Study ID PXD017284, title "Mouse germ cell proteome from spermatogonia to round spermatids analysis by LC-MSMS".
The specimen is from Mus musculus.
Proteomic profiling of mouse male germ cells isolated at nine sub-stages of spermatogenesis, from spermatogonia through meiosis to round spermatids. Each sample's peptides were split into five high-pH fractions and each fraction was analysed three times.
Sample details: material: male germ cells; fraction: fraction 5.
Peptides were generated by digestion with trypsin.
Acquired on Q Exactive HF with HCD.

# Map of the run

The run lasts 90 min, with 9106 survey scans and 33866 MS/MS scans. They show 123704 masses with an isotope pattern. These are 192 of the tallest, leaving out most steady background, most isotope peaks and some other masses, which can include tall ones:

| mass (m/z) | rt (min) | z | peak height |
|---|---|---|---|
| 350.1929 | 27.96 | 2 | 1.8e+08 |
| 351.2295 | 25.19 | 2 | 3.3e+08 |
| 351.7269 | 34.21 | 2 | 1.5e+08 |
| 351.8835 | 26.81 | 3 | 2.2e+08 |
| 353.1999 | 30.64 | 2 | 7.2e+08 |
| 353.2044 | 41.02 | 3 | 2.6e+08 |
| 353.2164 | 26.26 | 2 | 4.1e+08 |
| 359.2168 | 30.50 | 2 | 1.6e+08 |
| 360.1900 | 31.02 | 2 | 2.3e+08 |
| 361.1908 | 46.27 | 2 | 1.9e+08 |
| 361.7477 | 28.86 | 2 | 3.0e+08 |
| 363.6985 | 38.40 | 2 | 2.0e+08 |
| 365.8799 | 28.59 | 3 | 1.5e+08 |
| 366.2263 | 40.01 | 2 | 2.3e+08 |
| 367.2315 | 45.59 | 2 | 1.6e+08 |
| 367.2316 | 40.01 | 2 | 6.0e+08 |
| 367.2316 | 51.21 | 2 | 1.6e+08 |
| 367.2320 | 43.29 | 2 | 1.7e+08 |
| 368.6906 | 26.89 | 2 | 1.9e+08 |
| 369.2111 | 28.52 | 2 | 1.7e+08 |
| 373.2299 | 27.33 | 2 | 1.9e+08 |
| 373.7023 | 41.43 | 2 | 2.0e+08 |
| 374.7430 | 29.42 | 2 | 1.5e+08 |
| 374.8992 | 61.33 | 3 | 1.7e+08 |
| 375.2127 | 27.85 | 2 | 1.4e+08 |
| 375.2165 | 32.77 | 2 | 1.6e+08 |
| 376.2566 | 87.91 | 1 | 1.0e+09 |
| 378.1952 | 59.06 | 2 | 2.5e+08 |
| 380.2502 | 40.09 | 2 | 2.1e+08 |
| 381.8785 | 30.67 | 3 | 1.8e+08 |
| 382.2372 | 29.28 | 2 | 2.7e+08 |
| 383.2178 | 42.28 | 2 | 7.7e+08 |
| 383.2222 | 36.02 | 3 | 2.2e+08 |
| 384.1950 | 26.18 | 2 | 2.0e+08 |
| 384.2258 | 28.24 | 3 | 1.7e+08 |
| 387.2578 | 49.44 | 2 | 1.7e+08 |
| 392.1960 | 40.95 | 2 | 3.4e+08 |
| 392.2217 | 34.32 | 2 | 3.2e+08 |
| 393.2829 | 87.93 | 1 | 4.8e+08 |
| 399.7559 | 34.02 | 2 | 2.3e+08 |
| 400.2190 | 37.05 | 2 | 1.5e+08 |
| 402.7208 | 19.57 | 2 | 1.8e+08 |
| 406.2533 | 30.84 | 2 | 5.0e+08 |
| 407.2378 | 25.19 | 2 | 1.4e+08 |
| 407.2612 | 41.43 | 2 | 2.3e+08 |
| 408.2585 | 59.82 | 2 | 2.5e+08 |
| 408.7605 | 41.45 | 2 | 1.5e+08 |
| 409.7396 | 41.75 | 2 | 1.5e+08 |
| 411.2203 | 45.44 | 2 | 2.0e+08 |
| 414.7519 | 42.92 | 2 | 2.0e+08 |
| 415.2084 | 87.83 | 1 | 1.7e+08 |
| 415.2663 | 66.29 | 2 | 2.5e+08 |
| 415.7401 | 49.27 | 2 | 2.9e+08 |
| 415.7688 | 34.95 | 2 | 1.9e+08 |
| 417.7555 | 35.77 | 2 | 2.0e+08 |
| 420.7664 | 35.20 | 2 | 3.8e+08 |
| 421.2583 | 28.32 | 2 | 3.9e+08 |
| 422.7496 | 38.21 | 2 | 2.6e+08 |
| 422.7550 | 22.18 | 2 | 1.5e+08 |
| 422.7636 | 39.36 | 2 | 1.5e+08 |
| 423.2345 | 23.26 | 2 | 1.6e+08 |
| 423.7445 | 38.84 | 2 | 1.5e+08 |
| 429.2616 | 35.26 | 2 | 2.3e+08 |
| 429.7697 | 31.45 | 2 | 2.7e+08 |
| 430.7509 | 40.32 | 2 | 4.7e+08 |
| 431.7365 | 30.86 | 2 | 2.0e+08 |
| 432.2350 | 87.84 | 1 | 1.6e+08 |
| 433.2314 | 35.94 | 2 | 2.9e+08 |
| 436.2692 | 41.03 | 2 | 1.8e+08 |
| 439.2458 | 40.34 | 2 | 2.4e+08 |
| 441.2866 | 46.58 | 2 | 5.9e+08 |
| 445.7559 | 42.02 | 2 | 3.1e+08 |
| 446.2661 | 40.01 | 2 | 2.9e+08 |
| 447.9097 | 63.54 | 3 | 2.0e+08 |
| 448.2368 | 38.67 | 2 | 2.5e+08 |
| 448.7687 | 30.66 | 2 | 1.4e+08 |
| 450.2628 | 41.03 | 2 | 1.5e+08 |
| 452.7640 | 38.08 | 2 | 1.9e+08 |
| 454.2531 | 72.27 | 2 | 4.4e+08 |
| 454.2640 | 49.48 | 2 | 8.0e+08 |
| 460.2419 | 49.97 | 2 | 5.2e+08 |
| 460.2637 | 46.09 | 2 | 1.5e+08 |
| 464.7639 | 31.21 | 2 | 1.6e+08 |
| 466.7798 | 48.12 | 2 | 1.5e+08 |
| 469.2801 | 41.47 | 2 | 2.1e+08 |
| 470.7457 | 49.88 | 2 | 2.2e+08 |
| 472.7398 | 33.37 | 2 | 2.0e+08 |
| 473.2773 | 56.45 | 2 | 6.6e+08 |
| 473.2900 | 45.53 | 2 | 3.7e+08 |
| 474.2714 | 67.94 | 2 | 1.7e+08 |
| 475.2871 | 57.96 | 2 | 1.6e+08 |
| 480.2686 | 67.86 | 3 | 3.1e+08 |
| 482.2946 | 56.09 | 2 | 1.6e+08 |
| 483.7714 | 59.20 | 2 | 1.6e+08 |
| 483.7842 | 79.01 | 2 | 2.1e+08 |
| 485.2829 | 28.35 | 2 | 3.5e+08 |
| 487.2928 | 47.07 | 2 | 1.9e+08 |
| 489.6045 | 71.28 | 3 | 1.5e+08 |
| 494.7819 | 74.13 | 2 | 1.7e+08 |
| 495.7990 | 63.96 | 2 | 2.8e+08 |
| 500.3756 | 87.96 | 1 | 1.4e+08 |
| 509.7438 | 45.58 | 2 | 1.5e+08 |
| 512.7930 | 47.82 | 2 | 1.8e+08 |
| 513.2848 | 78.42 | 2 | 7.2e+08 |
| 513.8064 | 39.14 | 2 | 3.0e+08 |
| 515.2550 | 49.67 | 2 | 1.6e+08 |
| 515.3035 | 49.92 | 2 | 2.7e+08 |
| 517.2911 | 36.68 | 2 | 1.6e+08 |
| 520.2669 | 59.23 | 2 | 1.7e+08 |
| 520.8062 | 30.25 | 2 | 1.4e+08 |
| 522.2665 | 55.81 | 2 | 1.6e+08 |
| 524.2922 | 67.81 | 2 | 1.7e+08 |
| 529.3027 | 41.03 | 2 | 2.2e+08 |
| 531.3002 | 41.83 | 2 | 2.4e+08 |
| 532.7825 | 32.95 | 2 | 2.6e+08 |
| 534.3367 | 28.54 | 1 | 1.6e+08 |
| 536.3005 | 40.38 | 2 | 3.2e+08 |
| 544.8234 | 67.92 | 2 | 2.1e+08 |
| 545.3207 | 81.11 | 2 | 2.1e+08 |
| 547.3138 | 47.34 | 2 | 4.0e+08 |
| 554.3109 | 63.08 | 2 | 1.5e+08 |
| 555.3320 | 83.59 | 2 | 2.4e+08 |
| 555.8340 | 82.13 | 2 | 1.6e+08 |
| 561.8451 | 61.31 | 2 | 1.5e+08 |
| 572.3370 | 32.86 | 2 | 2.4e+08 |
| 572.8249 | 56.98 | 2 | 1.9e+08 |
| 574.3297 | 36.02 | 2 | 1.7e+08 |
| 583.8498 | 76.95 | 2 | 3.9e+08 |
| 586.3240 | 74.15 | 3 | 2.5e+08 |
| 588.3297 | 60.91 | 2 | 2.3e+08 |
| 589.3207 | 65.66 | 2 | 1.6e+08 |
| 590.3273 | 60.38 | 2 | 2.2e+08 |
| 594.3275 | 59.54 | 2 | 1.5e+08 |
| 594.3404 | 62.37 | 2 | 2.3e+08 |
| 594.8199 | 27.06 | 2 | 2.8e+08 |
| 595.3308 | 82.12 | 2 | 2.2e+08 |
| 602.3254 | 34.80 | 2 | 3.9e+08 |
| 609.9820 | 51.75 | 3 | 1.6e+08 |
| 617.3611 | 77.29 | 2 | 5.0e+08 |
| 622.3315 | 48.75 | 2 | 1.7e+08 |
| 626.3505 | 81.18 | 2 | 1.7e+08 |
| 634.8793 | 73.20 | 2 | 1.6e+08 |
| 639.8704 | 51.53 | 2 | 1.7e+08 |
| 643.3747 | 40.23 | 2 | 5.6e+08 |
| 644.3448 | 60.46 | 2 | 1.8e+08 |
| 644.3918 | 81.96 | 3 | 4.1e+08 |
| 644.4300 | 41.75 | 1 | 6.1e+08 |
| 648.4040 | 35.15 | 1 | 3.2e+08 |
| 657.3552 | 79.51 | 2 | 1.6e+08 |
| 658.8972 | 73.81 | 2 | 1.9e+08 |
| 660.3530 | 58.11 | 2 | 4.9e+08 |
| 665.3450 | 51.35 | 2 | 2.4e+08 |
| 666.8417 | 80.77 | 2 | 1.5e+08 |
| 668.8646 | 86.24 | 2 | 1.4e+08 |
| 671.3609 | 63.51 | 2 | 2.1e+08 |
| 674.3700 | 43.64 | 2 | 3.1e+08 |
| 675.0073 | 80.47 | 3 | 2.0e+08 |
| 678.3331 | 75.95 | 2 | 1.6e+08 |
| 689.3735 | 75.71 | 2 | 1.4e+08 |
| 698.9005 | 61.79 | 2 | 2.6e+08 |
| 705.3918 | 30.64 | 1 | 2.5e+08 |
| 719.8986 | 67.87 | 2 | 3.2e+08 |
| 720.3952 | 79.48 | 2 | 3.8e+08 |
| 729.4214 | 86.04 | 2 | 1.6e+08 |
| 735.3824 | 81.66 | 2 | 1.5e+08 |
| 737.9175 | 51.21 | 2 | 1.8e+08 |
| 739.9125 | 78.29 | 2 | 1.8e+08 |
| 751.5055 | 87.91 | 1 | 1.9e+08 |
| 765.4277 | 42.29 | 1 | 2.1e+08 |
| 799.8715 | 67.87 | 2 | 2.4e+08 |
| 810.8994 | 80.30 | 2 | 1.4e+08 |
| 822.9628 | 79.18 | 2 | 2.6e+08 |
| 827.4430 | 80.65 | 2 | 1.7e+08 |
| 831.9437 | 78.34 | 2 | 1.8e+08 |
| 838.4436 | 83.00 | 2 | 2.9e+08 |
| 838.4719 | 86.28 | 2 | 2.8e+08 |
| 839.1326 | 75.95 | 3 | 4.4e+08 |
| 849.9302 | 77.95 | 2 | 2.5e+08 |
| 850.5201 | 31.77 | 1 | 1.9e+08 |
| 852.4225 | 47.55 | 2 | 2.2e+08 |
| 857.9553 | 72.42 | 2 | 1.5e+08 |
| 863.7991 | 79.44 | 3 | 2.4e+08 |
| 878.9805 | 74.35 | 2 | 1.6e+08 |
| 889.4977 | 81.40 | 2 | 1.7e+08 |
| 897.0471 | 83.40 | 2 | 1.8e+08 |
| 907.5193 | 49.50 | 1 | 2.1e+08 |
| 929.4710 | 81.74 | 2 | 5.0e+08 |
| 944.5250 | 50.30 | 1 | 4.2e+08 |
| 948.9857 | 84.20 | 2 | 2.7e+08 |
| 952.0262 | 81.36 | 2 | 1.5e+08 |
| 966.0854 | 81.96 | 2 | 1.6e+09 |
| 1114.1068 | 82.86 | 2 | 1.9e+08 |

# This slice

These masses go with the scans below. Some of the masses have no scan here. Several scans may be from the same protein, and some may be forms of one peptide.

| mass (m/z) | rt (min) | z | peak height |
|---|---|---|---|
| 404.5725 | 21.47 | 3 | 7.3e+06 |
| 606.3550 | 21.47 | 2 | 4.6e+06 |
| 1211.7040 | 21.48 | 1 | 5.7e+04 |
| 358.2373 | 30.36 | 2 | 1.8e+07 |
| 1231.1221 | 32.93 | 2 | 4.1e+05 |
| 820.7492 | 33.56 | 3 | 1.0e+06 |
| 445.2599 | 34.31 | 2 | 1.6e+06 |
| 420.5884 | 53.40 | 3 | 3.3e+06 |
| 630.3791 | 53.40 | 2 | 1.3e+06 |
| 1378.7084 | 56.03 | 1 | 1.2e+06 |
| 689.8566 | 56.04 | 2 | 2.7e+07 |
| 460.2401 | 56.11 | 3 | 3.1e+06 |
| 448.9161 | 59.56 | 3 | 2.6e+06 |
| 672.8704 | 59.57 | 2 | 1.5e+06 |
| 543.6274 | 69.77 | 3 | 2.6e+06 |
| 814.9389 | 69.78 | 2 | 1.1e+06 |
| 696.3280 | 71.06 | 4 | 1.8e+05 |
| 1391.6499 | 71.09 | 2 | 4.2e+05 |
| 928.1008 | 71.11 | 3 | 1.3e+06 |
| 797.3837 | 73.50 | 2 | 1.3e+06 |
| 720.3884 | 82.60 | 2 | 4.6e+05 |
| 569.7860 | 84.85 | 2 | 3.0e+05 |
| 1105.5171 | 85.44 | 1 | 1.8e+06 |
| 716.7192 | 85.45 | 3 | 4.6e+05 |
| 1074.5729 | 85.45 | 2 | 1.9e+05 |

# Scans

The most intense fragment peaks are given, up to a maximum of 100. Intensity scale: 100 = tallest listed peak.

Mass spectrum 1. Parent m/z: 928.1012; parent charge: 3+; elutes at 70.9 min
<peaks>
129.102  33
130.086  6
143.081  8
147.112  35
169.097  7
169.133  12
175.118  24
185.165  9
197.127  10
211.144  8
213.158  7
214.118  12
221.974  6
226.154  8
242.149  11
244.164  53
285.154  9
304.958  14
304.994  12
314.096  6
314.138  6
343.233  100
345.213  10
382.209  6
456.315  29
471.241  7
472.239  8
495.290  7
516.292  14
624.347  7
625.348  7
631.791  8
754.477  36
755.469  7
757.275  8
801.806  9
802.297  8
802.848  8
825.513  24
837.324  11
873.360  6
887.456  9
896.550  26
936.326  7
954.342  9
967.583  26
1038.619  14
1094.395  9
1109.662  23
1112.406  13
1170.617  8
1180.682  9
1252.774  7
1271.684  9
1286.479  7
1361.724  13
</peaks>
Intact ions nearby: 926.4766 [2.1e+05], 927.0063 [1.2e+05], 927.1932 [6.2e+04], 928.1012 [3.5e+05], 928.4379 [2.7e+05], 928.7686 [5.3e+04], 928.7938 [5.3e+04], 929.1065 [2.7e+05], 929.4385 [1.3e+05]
Interpretation: SGGGGC(cam)GGGGSYSASSSSAAAAAAAAGAAVLPVK (90%)
Peaks accounted for: y1-H2O = 129.102 | y1-NH3 = 130.086 | int. AA = 143.081 | y1 = 147.112 | int. PV-CO = 169.133 | int. VL-CO = 185.165 | int. PV = 197.127 | int. LP = 211.144 | int. VL = 213.158 | int. AAA = 214.118 | int. AAV = 242.149 | int. AAAA = 285.154 | y3 = 343.233 | y4 = 456.315 | y8 = 754.477 | y9 = 825.513 | y10 = 896.550 | b12-H2O = 936.326 | b12 = 954.342 | y11 = 967.583 | y12 = 1038.619 | b14-H2O = 1094.395 | y13 = 1109.662 | b14 = 1112.406 | y14 = 1180.682 | b16 = 1286.479

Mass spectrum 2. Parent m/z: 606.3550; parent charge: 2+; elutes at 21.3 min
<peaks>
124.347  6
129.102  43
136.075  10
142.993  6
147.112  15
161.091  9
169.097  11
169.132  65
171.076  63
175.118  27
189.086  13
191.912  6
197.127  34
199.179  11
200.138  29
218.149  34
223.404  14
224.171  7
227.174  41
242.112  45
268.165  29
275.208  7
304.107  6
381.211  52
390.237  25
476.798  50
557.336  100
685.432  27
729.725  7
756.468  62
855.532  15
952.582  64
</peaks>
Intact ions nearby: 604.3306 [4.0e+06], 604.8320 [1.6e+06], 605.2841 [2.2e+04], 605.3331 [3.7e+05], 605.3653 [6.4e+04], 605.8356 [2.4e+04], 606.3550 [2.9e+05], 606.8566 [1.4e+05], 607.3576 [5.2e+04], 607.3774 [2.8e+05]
Interpretation: STAPVAKPLATR (99%)
Peaks accounted for: a2 = 161.091 | int. AP = 169.097 | int. PV-CO = 169.132 | b2-H2O = 171.076 | y1 = 175.118 | b2 = 189.086 | int. PV = 197.127 | int. AK = 200.138 | b3-H2O = 242.112 | int. APV = 268.165 | y9^2 = 476.798 | y5 = 557.336 | y6 = 685.432 | y7 = 756.468 | y8 = 855.532 | y9 = 952.582

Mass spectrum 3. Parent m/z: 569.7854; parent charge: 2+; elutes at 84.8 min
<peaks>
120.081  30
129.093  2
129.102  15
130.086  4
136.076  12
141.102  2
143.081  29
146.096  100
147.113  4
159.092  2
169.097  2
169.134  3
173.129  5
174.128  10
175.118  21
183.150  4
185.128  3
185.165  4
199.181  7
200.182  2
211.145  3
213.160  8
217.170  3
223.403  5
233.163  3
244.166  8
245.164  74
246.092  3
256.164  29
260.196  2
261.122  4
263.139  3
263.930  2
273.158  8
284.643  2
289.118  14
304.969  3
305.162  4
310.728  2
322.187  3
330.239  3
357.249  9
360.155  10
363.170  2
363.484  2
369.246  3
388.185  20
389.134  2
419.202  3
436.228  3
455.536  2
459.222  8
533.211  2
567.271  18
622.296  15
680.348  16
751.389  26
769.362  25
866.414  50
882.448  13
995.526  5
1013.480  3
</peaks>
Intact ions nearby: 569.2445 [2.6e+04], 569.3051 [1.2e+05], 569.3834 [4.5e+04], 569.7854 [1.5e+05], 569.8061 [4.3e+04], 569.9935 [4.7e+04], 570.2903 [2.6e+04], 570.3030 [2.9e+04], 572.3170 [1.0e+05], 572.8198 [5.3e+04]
Interpretation: (+26)-VFDAIMNFR (90%)
Peaks accounted for: immonium F = 120.081 | y1 = 175.118 | int. AI = 185.128 | a2 = 245.164 | int. MN = 246.092 | b2 = 273.158 | y2-NH3 = 305.162 | y2 = 322.187 | b3 = 388.185 | y3-NH3 = 419.202 | y3 = 436.228 | b4 = 459.222 | y4 = 567.271 | y5 = 680.348 | y6 = 751.389 | y7 = 866.414 | y8 = 1013.480

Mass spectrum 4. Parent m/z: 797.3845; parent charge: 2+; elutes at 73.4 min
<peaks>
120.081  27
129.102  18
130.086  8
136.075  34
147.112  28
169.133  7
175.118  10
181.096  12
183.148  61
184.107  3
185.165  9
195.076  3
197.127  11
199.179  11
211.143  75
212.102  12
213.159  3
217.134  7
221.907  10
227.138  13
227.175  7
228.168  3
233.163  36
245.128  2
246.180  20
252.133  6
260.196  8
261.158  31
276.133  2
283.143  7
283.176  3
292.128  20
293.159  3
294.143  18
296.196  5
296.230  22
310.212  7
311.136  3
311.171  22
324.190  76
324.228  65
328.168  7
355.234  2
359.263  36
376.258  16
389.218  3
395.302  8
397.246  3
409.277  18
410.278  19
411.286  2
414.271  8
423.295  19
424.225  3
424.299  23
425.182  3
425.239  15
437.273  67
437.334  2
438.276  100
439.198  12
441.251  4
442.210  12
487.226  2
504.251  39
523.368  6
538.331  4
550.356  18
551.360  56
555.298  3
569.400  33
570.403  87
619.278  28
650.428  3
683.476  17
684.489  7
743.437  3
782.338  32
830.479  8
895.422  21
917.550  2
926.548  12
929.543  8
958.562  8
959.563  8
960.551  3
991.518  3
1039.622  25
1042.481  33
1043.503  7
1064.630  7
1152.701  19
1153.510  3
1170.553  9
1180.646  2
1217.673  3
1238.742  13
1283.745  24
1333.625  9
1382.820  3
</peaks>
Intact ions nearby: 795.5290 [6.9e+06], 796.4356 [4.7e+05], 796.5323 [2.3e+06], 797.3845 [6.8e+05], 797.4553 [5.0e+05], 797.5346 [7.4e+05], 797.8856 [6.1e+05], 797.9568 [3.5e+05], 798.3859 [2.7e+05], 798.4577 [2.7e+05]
Interpretation: IFYQFLYN(deam)NNTR (99%)
Peaks accounted for: immonium F = 120.081 | immonium Y = 136.075 | y1 = 175.118 | a2 = 233.163 | b2 = 261.158 | b3 = 424.225 | y4-NH3 = 487.226 | y4 = 504.251 | y5 = 619.278 | y6 = 782.338 | y7 = 895.422 | y8 = 1042.481 | y9-NH3 = 1153.510 | y9 = 1170.553 | y10 = 1333.625

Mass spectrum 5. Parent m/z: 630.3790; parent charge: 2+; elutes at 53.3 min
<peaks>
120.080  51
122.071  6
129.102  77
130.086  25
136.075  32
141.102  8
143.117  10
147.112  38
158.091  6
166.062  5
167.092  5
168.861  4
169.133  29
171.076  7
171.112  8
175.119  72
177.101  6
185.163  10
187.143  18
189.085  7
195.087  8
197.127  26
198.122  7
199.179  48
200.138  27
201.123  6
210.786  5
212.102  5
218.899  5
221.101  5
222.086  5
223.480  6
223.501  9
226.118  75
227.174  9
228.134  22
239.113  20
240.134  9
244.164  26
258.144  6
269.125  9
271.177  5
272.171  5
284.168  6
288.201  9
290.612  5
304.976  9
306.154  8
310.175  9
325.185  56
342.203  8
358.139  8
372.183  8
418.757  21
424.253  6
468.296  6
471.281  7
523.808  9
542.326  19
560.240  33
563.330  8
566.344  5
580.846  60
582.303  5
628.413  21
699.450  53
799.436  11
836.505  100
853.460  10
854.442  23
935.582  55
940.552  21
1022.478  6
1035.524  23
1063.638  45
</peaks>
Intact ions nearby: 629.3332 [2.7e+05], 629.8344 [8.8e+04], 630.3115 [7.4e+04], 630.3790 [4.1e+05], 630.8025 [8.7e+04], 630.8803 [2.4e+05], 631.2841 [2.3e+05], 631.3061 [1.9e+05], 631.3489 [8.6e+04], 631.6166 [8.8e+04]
Interpretation: VPQVHALNILR (99%)
Peaks accounted for: y1-NH3 = 158.091 | a2 = 169.133 | y1 = 175.119 | b2 = 197.127 | y2-NH3 = 271.177 | y2 = 288.201 | b3 = 325.185 | y7^2 = 418.757 | b4 = 424.253 | y8^2 = 468.296 | y9-NH3^2 = 523.808 | y10^2 = 580.846 | y5 = 628.413 | y6 = 699.450 | y7 = 836.505 | y8 = 935.582 | y9 = 1063.638

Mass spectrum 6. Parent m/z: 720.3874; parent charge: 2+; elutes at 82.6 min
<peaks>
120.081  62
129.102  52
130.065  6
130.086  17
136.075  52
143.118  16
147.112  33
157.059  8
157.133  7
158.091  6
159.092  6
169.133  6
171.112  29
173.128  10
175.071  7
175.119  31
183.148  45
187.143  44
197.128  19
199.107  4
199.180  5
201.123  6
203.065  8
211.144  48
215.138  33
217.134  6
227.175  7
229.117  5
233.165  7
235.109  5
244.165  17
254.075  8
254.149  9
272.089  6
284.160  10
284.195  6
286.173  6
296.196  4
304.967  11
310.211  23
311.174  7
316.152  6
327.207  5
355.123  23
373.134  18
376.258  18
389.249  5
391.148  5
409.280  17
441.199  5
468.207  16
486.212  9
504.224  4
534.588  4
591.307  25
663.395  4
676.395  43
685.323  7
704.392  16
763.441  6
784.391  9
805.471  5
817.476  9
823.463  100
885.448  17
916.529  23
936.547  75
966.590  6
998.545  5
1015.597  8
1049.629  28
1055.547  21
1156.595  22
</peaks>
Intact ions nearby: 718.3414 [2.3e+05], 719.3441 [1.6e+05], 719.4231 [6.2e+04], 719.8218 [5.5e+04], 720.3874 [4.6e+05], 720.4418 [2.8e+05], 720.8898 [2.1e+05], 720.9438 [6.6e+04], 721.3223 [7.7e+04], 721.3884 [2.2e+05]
Interpretation: N(deam)SSTLLFSSLITR (98%)
Peaks accounted for: immonium F = 120.081 | y1-NH3 = 158.091 | a2 = 175.071 | y1 = 175.119 | b2 = 203.065 | b3-H2O = 272.089 | b4-H2O = 373.134 | y3 = 389.249 | b4 = 391.148 | b5-H2O = 486.212 | b5 = 504.224 | y6 = 676.395 | y7 = 823.463 | y8 = 936.547 | y9 = 1049.629

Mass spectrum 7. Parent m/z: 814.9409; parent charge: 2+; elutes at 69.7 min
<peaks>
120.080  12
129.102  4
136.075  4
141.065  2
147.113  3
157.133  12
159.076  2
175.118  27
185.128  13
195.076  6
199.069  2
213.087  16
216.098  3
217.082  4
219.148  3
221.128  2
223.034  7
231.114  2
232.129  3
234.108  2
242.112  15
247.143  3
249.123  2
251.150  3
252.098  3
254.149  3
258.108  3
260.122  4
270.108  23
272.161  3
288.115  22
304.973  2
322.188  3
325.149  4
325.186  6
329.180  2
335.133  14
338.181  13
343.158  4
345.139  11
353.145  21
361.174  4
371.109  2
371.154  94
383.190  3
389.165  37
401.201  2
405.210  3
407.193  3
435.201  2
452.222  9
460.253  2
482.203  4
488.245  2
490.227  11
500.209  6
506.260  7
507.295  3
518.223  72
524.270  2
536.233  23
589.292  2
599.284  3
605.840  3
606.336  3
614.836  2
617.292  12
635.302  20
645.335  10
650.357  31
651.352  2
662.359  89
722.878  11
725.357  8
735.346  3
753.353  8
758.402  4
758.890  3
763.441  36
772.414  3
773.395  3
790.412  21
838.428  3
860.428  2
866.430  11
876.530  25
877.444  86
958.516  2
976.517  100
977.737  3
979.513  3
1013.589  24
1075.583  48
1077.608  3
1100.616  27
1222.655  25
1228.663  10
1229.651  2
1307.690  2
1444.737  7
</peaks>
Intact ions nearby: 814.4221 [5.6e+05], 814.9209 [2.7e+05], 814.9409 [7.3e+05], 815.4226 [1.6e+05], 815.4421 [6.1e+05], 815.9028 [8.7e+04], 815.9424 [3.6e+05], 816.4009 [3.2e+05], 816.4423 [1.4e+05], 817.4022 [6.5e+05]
Interpretation: IASEQSHLISQLFR (90%)
Peaks accounted for: immonium F = 120.080 | a2 = 157.133 | y1 = 175.118 | b2 = 185.128 | b3-H2O = 254.149 | b3 = 272.161 | y2 = 322.188 | int. ISQ = 329.180 | int. SHL = 338.181 | int. SEQ = 345.139 | b4-H2O = 383.190 | b4 = 401.201 | y8^2 = 507.295 | b11-NH3^2 = 589.292 | y10-H2O^2 = 605.840 | y10-NH3^2 = 606.336 | y10^2 = 614.836 | b12-H2O^2 = 645.335 | y5 = 650.357 | y12^2 = 722.878 | a7 = 725.357 | b7-H2O = 735.346 | b7 = 753.353 | y13^2 = 758.402 | y6 = 763.441 | b8 = 866.430 | y7 = 876.530 | b9 = 979.513 | y8 = 1013.589 | y9 = 1100.616 | y10 = 1228.663 | b12 = 1307.690 | y12 = 1444.737

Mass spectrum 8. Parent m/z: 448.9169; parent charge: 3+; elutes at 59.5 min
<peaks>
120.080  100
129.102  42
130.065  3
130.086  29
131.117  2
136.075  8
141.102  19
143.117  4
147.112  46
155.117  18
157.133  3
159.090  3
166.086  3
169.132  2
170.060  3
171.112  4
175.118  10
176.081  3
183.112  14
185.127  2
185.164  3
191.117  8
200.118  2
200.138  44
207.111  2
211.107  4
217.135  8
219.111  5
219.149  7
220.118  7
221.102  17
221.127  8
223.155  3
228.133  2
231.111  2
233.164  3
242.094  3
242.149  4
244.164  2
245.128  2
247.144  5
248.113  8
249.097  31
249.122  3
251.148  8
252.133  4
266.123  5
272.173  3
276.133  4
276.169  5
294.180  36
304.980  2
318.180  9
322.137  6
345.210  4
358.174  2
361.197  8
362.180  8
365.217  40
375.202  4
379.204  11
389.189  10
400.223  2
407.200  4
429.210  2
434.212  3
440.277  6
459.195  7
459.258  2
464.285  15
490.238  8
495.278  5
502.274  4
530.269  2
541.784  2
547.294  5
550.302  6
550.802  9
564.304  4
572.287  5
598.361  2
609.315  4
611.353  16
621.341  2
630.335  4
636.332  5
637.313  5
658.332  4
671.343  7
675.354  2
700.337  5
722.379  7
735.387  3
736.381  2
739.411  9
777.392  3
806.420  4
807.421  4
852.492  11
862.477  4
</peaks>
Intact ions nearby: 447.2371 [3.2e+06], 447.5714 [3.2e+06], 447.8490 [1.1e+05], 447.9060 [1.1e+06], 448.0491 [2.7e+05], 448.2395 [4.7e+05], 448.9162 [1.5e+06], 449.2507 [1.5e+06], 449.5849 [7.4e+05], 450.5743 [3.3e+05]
Interpretation: NIQHLQFVAFK (99%)
Peaks accounted for: immonium F = 120.080 | y1-H2O = 129.102 | y1-NH3 = 130.086 | int. VA-CO = 143.117 | y1 = 147.112 | int. VA = 171.112 | y3^2 = 183.112 | int. AF-CO = 191.117 | a2 = 200.138 | b2-NH3 = 211.107 | int. AF = 219.111 | int. FV-CO = 219.149 | int. HL-CO = 223.155 | b2 = 228.133 | int. IQ = 242.149 | int. FV = 247.144 | int. HL = 251.148 | int. QH = 266.123 | int. QF = 276.133 | y2-H2O = 276.169 | y2 = 294.180 | int. FVA = 318.180 | y3 = 365.217 | int. QFV = 375.202 | int. IQH = 379.204 | y4 = 464.285 | y8^2 = 495.278 | y5 = 611.353 | y6-NH3 = 722.379 | y6 = 739.411 | y7 = 852.492

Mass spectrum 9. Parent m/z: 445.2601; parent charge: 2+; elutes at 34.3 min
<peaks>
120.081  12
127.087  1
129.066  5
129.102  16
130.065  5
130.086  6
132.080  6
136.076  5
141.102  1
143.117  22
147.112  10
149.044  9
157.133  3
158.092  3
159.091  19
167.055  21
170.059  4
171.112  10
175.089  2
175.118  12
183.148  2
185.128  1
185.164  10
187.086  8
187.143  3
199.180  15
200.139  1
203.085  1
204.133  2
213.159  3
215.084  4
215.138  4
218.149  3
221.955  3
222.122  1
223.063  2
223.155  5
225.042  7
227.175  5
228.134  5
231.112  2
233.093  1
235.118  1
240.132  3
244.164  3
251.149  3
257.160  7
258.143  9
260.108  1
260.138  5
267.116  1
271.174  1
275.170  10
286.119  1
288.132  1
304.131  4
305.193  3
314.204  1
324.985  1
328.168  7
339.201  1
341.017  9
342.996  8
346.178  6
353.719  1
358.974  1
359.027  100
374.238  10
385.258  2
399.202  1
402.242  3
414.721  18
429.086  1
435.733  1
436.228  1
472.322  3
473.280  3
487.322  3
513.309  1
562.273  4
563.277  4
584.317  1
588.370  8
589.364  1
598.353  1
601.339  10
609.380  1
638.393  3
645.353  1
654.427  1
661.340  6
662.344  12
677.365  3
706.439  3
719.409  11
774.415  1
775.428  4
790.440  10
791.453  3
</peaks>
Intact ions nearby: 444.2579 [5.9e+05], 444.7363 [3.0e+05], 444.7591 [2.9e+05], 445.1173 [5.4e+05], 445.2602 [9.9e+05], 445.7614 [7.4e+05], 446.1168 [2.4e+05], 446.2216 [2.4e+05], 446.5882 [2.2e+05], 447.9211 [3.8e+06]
Interpretation: VAMTLVQK (99%)
Peaks accounted for: y1-H2O = 129.102 | y1-NH3 = 130.086 | a2 = 143.117 | y1 = 147.112 | b2 = 171.112 | y4^2 = 244.164 | y2-H2O = 257.160 | y2-NH3 = 258.143 | y2 = 275.170 | y3 = 374.238 | y4 = 487.322 | y5 = 588.370 | y6 = 719.409 | y7 = 790.440

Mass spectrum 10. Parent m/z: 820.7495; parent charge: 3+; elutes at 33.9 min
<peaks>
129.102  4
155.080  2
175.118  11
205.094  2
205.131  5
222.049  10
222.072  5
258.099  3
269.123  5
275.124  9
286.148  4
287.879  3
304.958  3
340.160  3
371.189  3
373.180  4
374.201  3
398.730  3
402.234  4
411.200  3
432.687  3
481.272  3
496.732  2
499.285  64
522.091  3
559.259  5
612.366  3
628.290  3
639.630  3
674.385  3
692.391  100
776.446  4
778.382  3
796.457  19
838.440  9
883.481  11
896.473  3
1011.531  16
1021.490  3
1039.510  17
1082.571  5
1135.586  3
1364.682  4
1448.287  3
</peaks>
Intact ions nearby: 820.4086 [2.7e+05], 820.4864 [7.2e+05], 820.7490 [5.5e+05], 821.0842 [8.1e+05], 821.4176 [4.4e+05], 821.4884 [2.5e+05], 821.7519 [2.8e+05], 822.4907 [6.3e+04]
Interpretation: KTGSPGGPGVGGSPGGGAAGASPSLPPSAK (90%)
Peaks accounted for: y1-H2O = 129.102 | int. PG = 155.080 | int. GGPG = 269.123 | int. PGGGA = 340.160 | b4 = 374.201 | y8^2 = 398.730 | y4 = 402.234 | y5-H2O = 481.272 | y5 = 499.285 | y6 = 612.366 | y8 = 796.457 | b10 = 838.440 | y9 = 883.481 | y11 = 1011.531 | b13-H2O = 1021.490 | b13 = 1039.510 | y12 = 1082.571

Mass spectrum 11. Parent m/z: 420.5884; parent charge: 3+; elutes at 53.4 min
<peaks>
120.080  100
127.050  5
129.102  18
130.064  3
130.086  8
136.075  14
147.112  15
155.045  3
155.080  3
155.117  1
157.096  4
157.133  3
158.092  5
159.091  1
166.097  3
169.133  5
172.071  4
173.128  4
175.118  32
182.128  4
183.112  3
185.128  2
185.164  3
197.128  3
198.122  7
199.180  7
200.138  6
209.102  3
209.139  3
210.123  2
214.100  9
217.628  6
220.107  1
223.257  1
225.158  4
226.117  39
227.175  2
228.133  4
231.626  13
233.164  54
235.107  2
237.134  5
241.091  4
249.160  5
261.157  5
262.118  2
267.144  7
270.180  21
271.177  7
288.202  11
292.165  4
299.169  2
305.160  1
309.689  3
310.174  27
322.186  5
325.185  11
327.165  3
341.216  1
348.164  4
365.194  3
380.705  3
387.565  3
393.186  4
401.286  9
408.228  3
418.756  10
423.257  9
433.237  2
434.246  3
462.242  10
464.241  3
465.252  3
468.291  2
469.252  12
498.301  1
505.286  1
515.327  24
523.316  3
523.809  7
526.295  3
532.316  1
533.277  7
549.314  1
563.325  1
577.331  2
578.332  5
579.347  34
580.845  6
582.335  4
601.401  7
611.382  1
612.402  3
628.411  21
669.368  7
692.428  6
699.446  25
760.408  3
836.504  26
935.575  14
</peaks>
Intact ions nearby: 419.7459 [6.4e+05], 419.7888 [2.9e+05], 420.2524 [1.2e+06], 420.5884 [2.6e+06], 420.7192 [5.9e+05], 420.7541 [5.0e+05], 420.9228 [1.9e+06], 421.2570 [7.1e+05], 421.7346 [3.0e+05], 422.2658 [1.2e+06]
Same neutral mass as scan 5, in a different charge state and at about the same time. The peaks in common include scan 5's y2, y5, y6, y7, y7^2, y8, y8^2 and y10^2.
Interpretation: VPQVHALNILR (99%)
Peaks accounted for: y1-NH3 = 158.092 | a2 = 169.133 | y1 = 175.118 | b2 = 197.128 | y2-NH3 = 271.177 | y2 = 288.202 | int. ALN = 299.169 | int. HAL = 322.186 | b3 = 325.185 | int. LNI = 341.216 | int. QVH = 365.194 | y10^3 = 387.565 | y3 = 401.286 | y7^2 = 418.756 | int. PQVH = 462.242 | y8^2 = 468.291 | y4-NH3 = 498.301 | y4 = 515.327 | y9-NH3^2 = 523.809 | y9^2 = 532.316 | int. PQVHA = 533.277 | y10^2 = 580.845 | y5-NH3 = 611.382 | y5 = 628.411 | y6 = 699.446 | y7 = 836.504 | y8 = 935.575

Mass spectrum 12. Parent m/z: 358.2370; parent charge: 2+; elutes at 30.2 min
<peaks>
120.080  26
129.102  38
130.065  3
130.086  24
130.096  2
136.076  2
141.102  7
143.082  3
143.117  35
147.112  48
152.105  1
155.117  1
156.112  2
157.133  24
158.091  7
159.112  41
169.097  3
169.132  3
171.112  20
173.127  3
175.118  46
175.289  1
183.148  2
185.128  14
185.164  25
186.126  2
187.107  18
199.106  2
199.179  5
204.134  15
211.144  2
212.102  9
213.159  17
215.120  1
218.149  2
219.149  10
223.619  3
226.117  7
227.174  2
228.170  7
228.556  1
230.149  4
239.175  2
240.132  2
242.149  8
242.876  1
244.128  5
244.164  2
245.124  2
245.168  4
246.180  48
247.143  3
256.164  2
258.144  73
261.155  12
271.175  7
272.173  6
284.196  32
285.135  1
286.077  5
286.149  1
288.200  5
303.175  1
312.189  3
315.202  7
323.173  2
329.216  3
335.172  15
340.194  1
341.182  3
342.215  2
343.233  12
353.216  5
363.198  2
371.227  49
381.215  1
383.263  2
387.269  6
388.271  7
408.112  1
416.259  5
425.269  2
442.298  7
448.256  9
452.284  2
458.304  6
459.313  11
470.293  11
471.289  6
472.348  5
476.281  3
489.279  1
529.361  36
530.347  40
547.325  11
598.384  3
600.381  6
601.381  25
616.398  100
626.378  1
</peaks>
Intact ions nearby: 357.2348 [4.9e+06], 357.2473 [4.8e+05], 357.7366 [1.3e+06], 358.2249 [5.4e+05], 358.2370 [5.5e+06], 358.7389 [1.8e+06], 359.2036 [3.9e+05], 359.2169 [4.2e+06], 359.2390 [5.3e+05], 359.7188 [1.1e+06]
Interpretation: VSGILVK (95%)
Peaks accounted for: y1-H2O = 129.102 | y1-NH3 = 130.086 | y1 = 147.112 | a2 = 159.112 | b2-H2O = 169.097 | b2 = 187.107 | b3-H2O = 226.117 | y2-H2O = 228.170 | int. SGI-H2O = 240.132 | b3 = 244.128 | y2 = 246.180 | int. SGI = 258.144 | int. GIL = 284.196 | int. SGIL = 371.227 | int. GILV = 383.263 | a5 = 442.298 | b5-H2O = 452.284 | b5 = 470.293 | y4 = 472.348 | y6-H2O = 598.384 | y6 = 616.398

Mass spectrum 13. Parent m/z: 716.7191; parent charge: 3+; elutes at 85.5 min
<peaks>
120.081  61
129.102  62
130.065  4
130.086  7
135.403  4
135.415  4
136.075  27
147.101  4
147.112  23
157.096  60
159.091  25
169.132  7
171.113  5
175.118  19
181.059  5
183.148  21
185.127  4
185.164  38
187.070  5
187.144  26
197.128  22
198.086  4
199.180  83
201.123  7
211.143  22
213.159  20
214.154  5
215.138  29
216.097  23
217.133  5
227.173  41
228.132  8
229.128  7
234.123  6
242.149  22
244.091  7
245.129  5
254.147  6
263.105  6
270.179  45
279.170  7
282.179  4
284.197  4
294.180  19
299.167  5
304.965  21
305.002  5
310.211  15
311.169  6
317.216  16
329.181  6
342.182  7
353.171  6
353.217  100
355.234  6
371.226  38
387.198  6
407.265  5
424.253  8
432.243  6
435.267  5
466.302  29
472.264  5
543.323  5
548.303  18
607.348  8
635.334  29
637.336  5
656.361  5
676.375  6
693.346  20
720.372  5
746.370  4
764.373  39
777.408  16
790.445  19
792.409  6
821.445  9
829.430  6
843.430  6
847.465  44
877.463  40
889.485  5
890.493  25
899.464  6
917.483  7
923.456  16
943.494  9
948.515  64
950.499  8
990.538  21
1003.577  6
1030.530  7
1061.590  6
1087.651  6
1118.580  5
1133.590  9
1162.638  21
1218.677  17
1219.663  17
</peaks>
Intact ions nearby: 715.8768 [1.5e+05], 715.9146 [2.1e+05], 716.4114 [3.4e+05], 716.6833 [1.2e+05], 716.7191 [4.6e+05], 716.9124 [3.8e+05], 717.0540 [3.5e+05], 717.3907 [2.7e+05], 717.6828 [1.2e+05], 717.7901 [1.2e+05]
Interpretation: ILASWTSSAIQILESGSSGLK (90%)
Peaks accounted for: y1-H2O = 129.102 | y1-NH3 = 130.086 | y1 = 147.112 | immonium W = 159.091 | a2 = 199.180 | b2 = 227.173 | y3 = 317.216 | int. IQI = 355.234 | y6 = 548.303 | y12-H2O^2 = 607.348 | y7 = 635.334 | y8-H2O = 746.370 | y8 = 764.373 | y9 = 877.463 | b9-H2O = 899.464 | b9 = 917.483 | y10 = 990.538

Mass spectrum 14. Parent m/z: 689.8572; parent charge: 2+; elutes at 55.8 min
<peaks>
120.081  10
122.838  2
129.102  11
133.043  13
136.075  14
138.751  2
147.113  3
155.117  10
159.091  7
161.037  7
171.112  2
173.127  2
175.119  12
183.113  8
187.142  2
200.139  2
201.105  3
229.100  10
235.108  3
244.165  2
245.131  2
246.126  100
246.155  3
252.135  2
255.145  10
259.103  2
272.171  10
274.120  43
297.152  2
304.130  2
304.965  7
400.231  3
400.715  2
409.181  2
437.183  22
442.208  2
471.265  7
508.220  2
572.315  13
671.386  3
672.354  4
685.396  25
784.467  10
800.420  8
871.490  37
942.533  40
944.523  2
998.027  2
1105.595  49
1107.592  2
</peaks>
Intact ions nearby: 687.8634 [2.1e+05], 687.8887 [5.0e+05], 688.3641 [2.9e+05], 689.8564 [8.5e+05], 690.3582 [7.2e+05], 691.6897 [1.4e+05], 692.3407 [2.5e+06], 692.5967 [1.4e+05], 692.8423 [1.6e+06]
Interpretation: C(cam)LYASVLTAQPR (99%)
Peaks accounted for: a1 = 133.043 | immonium Y = 136.075 | y1 = 175.119 | int. YA = 235.108 | a2 = 246.126 | y2-NH3 = 255.145 | y2 = 272.171 | b2 = 274.120 | int. AQP = 297.152 | y3 = 400.231 | b3 = 437.183 | y4 = 471.265 | b4 = 508.220 | y5 = 572.315 | y6 = 685.396 | y7 = 784.467 | y8 = 871.490 | y9 = 942.533 | y10 = 1105.595

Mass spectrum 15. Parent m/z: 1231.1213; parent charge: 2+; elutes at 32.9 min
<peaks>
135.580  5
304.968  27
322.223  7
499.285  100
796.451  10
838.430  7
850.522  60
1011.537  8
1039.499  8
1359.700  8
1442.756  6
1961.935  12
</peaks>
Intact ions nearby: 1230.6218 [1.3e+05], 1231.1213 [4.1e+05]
Interpretation: KTGSPGGPGVGGSPGGGAAGASPSLPPSAK at M+1 (60%)
Peaks accounted for: y5 = 499.285 | y8 = 796.451 | b10 = 838.430 | y11 = 1011.537 | b13 = 1039.499 | b25 = 1961.935

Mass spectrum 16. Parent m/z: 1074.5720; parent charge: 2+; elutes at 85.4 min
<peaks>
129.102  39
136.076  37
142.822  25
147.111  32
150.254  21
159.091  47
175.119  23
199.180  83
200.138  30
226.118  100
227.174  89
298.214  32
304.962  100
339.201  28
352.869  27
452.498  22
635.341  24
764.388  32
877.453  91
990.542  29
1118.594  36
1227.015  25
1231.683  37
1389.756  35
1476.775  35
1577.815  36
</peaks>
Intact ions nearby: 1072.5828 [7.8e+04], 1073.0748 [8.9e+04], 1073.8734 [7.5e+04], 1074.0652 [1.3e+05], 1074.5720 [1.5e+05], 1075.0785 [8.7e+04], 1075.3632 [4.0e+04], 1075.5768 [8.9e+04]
Same neutral mass as scan 13, in a different charge state and at about the same time. Shared peaks include scan 13's b2, y1, y7, y8, y9 and y10.
Interpretation: ILASWTSSAIQILESGSSGLK (99%)
Peaks accounted for: y1-H2O = 129.102 | y1 = 147.111 | immonium W = 159.091 | a2 = 199.180 | b2 = 227.174 | b3 = 298.214 | y7 = 635.341 | y8 = 764.388 | y9 = 877.453 | y10 = 990.542 | y11 = 1118.594 | y12 = 1231.683 | y14 = 1389.756 | y15 = 1476.775 | y16 = 1577.815

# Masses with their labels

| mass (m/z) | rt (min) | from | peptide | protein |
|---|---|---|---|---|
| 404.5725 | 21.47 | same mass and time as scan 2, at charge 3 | STAPVAKPLATR | Suz12 |
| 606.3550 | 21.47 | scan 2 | STAPVAKPLATR | Suz12 |
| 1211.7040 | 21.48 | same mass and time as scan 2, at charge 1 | STAPVAKPLATR | Suz12 |
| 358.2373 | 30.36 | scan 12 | VSGILVK | Cpsf3 |
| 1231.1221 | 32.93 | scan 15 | KTGSPGGPGVGGSPGGGAAGASPSLPPSAK at M+1 (uncertain) | Dync1li1, if the peptide is right |
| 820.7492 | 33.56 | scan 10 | KTGSPGGPGVGGSPGGGAAGASPSLPPSAK | Dync1li1 |
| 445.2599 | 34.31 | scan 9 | VAMTLVQK | Thada |
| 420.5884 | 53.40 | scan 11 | VPQVHALNILR | Thada |
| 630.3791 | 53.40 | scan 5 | VPQVHALNILR | Thada |
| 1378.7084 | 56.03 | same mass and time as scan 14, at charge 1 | C(cam)LYASVLTAQPR | Eef2 |
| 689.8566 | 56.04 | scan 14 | C(cam)LYASVLTAQPR | Eef2 |
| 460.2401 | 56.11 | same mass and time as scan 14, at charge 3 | C(cam)LYASVLTAQPR | Eef2 |
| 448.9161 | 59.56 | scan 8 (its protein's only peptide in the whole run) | NIQHLQFVAFK | Gab3 (rests on one peptide) |
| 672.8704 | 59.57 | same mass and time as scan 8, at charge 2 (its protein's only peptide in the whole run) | NIQHLQFVAFK | Gab3 (rests on one peptide) |
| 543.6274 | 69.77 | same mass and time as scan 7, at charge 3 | IASEQSHLISQLFR | Thada |
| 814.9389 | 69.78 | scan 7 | IASEQSHLISQLFR | Thada |
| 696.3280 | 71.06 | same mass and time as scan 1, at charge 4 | SGGGGC(cam)GGGGSYSASSSSAAAAAAAAGAAVLPVK | Suz12 |
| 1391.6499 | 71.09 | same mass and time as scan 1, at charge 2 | SGGGGC(cam)GGGGSYSASSSSAAAAAAAAGAAVLPVK | Suz12 |
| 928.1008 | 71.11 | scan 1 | SGGGGC(cam)GGGGSYSASSSSAAAAAAAAGAAVLPVK | Suz12 |
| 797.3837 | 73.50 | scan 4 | IFYQFLYN(deam)NNTR | Suz12 |
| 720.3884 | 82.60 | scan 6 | N(deam)SSTLLFSSLITR | Thada |
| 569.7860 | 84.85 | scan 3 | (+26)-VFDAIMNFR | Eef2 |
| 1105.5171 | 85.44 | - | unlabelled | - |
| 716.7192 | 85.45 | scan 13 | ILASWTSSAIQILESGSSGLK | Thada |
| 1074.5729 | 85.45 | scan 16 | ILASWTSSAIQILESGSSGLK | Thada |

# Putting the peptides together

- Scans 1, 2 and 4: 3 peptides of Polycomb protein Suz12 (Suz12, Q80U70). These scans cover residues 41-74, 371-382 and 430-441 of its 741 residues.
- Scans 3 and 14: 2 peptides of Elongation factor 2 (Eef2, P58252). These scans cover residues 300-308 and 728-739 of its 858 residues.
- Scans 5, 6, 7, 9, 11, 13 and 16: 5 peptides of tRNA (32-2'-O)-methyltransferase regulator THADA (Thada, A8C756). These scans cover residues 200-207, 359-379, 1196-1206, 1242-1254 and 1864-1877 of its 1938 residues.